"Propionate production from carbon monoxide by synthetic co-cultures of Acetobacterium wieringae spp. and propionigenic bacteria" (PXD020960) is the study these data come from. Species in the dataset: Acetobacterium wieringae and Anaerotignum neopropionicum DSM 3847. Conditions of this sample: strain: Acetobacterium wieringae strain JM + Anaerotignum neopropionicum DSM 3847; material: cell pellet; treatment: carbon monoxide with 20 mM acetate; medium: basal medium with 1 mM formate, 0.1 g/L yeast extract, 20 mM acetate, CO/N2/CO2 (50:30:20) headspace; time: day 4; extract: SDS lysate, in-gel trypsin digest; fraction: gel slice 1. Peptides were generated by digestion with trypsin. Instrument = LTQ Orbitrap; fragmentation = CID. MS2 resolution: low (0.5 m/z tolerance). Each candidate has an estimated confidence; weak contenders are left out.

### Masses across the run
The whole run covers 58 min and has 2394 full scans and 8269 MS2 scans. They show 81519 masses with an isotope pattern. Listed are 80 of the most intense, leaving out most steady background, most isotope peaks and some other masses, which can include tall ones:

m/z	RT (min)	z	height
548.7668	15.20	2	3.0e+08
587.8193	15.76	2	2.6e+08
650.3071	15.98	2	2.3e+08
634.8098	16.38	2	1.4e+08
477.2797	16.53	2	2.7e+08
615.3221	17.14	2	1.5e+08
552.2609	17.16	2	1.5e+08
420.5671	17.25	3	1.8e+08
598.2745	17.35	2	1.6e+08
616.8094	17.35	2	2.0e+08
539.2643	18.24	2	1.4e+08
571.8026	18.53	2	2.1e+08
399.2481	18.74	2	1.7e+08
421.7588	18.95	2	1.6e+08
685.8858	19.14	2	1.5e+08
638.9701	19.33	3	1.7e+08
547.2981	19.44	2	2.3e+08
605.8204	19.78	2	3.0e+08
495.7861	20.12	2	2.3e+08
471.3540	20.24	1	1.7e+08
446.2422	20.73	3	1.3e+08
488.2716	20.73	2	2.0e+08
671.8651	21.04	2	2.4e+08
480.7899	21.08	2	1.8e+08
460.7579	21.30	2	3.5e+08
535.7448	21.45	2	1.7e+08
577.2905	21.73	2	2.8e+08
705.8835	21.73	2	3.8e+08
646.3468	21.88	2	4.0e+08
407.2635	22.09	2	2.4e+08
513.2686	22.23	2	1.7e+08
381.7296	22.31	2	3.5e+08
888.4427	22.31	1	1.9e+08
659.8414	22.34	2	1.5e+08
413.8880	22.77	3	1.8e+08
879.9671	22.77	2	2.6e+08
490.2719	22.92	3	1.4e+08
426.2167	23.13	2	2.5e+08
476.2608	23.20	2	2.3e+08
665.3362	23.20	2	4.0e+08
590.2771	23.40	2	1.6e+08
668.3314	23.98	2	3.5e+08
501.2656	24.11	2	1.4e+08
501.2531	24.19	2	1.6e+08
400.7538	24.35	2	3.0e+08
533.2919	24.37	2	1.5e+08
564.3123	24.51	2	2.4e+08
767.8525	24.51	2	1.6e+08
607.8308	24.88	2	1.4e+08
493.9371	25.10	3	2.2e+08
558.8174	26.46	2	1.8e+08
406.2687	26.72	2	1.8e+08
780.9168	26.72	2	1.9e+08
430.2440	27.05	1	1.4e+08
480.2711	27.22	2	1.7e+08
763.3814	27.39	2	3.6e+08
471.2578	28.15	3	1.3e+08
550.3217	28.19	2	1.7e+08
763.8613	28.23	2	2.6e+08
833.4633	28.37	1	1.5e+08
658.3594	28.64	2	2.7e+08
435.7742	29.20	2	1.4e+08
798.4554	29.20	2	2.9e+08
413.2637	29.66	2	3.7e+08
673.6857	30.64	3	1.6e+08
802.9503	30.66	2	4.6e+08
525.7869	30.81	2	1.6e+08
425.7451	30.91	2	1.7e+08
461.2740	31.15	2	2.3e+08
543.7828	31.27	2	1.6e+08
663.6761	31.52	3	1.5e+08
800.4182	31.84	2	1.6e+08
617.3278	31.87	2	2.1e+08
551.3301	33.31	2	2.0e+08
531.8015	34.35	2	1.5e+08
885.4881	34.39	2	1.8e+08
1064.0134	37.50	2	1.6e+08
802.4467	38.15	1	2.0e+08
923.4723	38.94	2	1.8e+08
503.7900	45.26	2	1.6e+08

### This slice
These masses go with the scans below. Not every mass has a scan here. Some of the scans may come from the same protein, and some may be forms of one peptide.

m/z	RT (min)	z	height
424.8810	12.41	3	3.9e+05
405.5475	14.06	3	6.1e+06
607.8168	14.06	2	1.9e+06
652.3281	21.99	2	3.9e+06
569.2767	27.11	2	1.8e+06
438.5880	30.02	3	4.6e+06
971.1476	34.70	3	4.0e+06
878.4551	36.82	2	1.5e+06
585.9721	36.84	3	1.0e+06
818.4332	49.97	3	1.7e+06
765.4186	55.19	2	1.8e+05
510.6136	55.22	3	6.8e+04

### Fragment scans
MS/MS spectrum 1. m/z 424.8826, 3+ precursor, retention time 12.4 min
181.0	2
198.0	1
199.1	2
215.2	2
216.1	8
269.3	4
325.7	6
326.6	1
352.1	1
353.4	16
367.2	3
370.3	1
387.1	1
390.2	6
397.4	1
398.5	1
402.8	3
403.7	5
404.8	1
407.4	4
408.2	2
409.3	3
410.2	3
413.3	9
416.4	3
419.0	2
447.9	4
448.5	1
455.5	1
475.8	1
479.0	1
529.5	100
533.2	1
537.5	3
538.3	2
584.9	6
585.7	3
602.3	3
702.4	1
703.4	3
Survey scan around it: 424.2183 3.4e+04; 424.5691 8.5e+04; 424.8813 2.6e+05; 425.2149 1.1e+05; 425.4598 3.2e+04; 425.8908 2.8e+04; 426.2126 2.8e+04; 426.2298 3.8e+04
Rank 1: SQYDEIPHKR
Probability: 0.99
Fragment ions:
| m/z | ion |
|---|---|
| 199.1 | b2-NH3 |
| 216.1 | b2 |
| 269.3 | y4 2+ |
| 325.7 | y5 2+ |
| 353.4 | y8 3+ |
| 447.9 | y7 2+ |
| 529.5 | y8 2+ |
| 537.5 | y4 |

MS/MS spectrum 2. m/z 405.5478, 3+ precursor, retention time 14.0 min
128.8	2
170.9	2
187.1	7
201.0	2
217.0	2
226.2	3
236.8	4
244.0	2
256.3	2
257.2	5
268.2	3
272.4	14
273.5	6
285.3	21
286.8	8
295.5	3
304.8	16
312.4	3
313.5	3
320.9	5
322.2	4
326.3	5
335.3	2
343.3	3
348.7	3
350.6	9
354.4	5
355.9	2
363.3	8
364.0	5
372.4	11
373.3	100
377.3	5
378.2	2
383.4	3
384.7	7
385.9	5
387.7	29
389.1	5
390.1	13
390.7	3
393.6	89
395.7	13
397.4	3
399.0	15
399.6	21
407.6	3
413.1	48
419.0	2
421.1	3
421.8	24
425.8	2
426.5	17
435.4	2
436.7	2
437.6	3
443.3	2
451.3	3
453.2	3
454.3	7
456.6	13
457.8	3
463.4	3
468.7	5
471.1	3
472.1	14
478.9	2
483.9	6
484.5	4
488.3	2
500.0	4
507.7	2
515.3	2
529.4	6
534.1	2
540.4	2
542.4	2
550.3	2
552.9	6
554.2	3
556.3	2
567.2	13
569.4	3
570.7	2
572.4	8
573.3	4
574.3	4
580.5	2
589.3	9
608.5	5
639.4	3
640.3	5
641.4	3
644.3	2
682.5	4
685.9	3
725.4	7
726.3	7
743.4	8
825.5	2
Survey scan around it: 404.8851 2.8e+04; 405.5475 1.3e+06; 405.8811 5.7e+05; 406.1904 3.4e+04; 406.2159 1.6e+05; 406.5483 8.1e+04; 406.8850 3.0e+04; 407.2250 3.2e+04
Rank 1: FHSVTNGVTPR
Probability: 0.99
Fragment ions:
| m/z | ion |
|---|---|
| 272.4 | y2 |
| 285.3 | b2 |
| 363.3 | b7-H2O 2+ |
| 372.4 | b7 2+ |
| 373.3 | y3 |
| 399.6 | prec-H2O 3+ |
| 413.1 | b8-H2O 2+ |
| 421.8 | b8 2+ |
| 529.4 | y5 |
| 572.4 | b5 |
| 573.3 | b5 isotope |
| 743.4 | b7 |

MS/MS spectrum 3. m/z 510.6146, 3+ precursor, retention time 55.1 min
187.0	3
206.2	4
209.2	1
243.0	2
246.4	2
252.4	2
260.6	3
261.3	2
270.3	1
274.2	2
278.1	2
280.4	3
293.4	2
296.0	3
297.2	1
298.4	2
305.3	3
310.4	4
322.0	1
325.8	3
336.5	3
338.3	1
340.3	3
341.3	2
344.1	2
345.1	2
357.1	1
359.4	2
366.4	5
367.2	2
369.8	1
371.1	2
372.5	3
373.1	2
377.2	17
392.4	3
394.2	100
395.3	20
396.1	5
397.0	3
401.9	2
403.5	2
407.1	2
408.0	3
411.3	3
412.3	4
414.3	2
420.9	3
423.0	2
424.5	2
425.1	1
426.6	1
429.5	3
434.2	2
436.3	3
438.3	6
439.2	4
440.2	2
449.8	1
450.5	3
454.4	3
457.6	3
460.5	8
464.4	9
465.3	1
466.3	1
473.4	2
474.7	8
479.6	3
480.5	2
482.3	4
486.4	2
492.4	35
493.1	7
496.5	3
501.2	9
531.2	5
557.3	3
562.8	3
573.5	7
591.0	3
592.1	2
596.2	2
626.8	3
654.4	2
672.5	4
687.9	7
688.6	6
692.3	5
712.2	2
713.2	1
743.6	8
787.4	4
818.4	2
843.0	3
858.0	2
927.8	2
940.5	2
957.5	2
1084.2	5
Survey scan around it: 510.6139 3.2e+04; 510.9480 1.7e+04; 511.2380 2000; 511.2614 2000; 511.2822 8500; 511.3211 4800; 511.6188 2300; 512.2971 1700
Rank 1: GEGELAMVAVLEAIK
Probability: 0.45
Other candidates: GEGELAMVAVLEALK [0.45]
Mass alone cannot separate the I and L versions.
Fragment ions under the best match:
| m/z | ion |
|---|---|
| 372.5 | y7 2+ |
| 394.2 | b8 2+ |
| 460.5 | y4 |
| 486.4 | b5 |
| 557.3 | b6 |
| 573.5 | y5 |
| 743.6 | y7 |
| 787.4 | b8 |
| 957.5 | b10 |

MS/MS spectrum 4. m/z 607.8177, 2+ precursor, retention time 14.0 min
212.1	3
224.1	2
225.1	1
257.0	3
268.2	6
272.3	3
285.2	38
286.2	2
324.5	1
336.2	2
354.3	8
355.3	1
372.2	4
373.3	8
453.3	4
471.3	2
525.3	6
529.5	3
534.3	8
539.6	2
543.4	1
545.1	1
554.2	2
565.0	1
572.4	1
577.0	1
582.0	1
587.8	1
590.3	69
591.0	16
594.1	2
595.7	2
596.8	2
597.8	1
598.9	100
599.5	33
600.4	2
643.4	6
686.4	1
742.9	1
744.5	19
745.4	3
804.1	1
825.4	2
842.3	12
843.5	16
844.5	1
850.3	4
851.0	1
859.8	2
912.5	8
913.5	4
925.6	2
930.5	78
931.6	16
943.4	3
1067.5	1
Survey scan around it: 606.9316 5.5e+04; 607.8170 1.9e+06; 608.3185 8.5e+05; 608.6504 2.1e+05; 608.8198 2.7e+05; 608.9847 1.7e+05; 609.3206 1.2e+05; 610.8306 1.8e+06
The same neutral mass as scan 2, at another charge and at about the same time. Recurring here: that scan's b2, b5, y2, y3 and y5.
Rank 1: FHSVTNGVTPR
Probability: 0.99
Fragment ions:
| m/z | ion |
|---|---|
| 272.3 | y2 |
| 285.2 | b2 |
| 354.3 | b3-H2O |
| 372.2 | b3 |
| 373.3 | y3 |
| 453.3 | b4-H2O |
| 471.3 | b4 |
| 525.3 | y10-H2O 2+ |
| 529.5 | y5 |
| 534.3 | y10 2+ |
| 572.4 | b5 |
| 598.9 | prec-H2O 2+ |
| 643.4 | y6 |
| 686.4 | b6 |
| 744.5 | y7 |
| 745.4 | y7 isotope |
| 842.3 | b8 |
| 843.5 | y8 |
| 844.5 | y8 isotope |
| 912.5 | y9-H2O |
| 930.5 | y9 |
| 931.6 | y9 isotope |
| 943.4 | b9 |

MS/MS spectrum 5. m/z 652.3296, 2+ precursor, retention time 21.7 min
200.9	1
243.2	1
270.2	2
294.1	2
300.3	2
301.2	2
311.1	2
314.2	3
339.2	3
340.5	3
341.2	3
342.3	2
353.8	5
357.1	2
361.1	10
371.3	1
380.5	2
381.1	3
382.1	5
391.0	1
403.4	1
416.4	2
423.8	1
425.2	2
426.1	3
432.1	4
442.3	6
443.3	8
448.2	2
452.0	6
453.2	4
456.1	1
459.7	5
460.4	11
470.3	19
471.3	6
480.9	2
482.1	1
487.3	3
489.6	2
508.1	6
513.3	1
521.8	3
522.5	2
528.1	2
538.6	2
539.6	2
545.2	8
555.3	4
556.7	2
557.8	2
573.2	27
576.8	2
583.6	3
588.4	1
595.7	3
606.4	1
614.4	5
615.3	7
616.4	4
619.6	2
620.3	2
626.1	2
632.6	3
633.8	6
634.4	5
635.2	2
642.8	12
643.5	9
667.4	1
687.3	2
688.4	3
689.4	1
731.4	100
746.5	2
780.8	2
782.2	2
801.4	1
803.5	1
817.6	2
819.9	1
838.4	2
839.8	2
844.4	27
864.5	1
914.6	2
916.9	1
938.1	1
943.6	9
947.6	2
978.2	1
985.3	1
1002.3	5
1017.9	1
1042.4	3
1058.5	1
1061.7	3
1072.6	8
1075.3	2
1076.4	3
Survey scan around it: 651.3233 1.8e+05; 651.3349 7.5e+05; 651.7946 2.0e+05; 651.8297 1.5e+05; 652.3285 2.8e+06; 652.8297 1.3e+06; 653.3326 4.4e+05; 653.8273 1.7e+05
Rank 1: SSADVDLNNLQK
Probability: 0.35
Other candidates: SSADVLDNNLQK [0.20]
The peaks leave doubt about the order of one residue pair.
Fragment ions under the best match:
| m/z | ion |
|---|---|
| 361.1 | b4 |
| 432.1 | a5 |
| 442.3 | b5-H2O |
| 460.4 | b5 |
| 616.4 | y5 |
| 643.5 | prec-H2O 2+ |
| 688.4 | b7 |
| 689.4 | b7 isotope |
| 844.4 | y7 |
| 943.6 | y8 |

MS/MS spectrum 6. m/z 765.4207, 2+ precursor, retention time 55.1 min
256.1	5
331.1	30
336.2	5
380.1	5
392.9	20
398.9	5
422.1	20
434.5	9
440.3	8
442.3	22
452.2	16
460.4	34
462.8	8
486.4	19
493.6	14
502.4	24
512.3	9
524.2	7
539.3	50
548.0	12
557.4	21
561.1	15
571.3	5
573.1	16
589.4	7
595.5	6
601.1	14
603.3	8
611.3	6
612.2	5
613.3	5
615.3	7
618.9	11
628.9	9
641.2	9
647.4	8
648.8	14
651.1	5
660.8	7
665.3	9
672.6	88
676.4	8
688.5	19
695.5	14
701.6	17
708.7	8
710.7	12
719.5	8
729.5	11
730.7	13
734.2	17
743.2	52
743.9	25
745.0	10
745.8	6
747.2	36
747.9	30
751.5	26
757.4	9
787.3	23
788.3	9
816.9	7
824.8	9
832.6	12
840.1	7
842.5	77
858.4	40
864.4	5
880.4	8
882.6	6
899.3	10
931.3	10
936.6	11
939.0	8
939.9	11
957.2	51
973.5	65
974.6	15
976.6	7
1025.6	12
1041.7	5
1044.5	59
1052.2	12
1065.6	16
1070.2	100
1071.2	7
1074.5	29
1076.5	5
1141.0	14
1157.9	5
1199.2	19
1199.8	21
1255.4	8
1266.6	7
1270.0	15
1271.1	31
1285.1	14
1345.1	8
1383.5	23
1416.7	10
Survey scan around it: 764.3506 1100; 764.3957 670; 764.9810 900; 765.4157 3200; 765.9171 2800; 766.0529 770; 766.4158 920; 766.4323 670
Rank 1: GEGELAMVAVLEAIK
Probability: 0.50
Other candidates: GEGELAMVAVLEALK [0.50]
Mass alone cannot separate the I and L versions.
Fragment ions under the best match:
| m/z | ion |
|---|---|
| 331.1 | y3 |
| 442.3 | y4-H2O |
| 460.4 | y4 |
| 486.4 | b5 |
| 539.3 | b6-H2O |
| 557.4 | b6 |
| 573.1 | y5 |
| 672.6 | y6 or y13 2+ |
| 743.2 | y7 |
| 787.3 | b8 |
| 788.3 | b8 isotope |
| 842.5 | y8 |
| 858.4 | b9 |
| 973.5 | y9 |
| 974.6 | y9 isotope |
| 1044.5 | y10 |
| 1383.5 | b14 |

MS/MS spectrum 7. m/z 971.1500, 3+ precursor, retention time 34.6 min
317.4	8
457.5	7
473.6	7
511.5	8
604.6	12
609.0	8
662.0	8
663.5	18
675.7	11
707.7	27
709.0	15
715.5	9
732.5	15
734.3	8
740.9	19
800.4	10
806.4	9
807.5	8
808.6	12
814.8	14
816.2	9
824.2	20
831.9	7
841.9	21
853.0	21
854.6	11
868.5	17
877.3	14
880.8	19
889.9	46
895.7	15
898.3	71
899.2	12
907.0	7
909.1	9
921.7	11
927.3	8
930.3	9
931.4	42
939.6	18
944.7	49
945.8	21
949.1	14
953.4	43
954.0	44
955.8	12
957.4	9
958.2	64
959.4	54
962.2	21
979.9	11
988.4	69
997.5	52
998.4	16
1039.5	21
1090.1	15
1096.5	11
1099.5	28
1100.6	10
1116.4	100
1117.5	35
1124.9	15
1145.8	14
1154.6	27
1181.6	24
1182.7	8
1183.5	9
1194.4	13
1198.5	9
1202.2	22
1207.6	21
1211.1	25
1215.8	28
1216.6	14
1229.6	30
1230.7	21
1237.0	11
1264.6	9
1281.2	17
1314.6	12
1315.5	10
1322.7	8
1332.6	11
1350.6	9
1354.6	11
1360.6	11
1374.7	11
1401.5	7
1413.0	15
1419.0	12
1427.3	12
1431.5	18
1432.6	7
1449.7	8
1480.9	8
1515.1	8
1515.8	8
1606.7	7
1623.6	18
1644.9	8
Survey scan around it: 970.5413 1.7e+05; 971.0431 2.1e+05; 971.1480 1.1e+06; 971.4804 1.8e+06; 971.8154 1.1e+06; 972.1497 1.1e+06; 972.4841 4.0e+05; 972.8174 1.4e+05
Rank 1: none found

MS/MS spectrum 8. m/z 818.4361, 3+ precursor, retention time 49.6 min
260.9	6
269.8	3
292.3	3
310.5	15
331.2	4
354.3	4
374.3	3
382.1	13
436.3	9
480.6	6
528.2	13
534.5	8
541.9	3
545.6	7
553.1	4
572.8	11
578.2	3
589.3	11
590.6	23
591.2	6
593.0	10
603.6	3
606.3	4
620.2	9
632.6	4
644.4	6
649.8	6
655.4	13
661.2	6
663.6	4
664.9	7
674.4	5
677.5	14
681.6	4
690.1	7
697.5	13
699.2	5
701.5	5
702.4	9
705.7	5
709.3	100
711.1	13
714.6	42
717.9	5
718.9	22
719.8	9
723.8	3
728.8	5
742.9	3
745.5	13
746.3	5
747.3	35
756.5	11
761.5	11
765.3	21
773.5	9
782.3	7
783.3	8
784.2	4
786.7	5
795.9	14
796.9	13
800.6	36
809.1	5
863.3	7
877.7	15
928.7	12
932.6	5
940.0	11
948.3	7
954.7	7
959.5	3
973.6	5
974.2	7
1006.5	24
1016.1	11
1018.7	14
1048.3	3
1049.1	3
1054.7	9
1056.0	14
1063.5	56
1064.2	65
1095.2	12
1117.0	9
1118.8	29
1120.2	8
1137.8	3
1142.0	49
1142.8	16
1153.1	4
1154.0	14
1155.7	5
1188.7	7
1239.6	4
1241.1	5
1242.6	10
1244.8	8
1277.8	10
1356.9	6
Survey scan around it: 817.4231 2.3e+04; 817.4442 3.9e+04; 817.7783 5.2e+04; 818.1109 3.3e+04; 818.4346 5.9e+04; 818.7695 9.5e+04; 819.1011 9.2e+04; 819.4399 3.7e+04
Rank 1: no reliable match

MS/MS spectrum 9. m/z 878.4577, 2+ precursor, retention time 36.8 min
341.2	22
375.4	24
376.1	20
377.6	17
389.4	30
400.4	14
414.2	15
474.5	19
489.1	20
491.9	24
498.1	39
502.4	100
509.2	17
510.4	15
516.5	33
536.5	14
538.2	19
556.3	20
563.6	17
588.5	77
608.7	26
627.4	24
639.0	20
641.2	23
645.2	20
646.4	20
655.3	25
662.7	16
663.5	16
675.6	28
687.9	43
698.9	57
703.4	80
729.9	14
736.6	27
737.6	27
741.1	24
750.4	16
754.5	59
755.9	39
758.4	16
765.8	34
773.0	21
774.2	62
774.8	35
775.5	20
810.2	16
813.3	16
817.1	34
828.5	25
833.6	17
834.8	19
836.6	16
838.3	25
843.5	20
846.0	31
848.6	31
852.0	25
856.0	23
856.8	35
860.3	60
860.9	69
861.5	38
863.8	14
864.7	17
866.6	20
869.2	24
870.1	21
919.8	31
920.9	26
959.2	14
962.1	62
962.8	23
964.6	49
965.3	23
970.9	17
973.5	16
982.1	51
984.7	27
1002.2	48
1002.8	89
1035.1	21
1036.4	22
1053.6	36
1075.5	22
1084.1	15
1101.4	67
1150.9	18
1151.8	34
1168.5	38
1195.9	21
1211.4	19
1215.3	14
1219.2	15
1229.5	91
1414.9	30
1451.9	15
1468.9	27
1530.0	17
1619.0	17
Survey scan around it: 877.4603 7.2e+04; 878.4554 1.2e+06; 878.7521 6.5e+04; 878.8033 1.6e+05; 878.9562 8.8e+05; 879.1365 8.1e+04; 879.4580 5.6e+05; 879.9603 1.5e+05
Rank 1: IINGEQVEVADNWLR
Probability: 0.99
Fragment ions:
| m/z | ion |
|---|---|
| 341.2 | b3 |
| 509.2 | b5-H2O |
| 588.5 | y4 |
| 627.4 | a6 |
| 655.3 | b6 |
| 703.4 | y5 |
| 754.5 | b7 |
| 765.8 | y13 2+ |
| 774.2 | y6 |
| 1002.2 | y8 |
| 1036.4 | b10-NH3 |
| 1053.6 | b10 |
| 1101.4 | y9 |
| 1168.5 | b11 |
| 1229.5 | y10 |

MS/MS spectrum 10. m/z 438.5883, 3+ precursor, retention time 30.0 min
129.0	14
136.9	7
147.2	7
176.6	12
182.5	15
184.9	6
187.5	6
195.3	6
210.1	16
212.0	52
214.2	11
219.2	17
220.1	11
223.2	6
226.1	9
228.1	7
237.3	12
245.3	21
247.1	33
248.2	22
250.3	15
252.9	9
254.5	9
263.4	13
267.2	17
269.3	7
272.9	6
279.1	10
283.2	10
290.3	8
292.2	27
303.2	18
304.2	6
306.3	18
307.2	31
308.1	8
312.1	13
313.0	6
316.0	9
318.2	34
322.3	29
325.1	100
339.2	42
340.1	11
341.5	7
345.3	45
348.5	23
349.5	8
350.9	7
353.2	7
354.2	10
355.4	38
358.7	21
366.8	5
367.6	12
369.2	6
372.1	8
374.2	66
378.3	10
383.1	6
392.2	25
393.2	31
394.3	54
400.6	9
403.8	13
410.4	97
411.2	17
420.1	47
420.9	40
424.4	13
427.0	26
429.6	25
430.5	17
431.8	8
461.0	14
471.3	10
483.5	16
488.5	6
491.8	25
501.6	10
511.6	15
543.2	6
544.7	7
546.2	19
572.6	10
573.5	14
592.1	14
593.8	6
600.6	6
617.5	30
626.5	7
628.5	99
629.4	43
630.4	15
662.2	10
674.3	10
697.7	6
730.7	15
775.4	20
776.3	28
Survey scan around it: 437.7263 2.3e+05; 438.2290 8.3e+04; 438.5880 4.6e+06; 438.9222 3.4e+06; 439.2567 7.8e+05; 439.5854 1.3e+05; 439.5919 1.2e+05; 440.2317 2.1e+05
Rank 1: unknown

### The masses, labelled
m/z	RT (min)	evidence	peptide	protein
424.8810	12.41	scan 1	SQYDEIPHKR	Alpha-1,4 glucan phosphorylase (A0A5D0WJT8)
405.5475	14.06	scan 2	FHSVTNGVTPR	Alpha-1,4 glucan phosphorylase (A0A5D0WJT8)
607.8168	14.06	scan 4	FHSVTNGVTPR	Alpha-1,4 glucan phosphorylase (A0A5D0WJT8)
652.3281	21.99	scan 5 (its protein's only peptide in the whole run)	SSADVDLNNLQK (only a guess)	Recombinase family protein (A0ABY6HLS5), if the peptide is right (rests on one peptide)
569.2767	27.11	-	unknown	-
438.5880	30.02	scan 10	unknown	-
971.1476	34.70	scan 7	unknown	-
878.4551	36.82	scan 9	IINGEQVEVADNWLR	Alpha-1,4 glucan phosphorylase (A0A5D0WJT8)
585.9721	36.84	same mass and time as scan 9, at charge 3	IINGEQVEVADNWLR	Alpha-1,4 glucan phosphorylase (A0A5D0WJT8)
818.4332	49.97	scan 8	unknown	-
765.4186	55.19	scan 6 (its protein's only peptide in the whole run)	GEGELAMVAVLEAIK (I or L uncertain)	Ribosomal protein S12 methylthiotransferase RimO (A0A1F2PHU6) (rests on one peptide)
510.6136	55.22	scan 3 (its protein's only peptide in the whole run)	GEGELAMVAVLEAIK (I or L uncertain)	Ribosomal protein S12 methylthiotransferase RimO (A0A1F2PHU6) (rests on one peptide)

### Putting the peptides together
- Scans 1, 2, 4 and 9: 3 peptides of Alpha-1,4 glucan phosphorylase (FXB42_12545, A0A5D0WJT8). These scans cover residues 58-67, 156-170 and 459-469 of its 808 residues.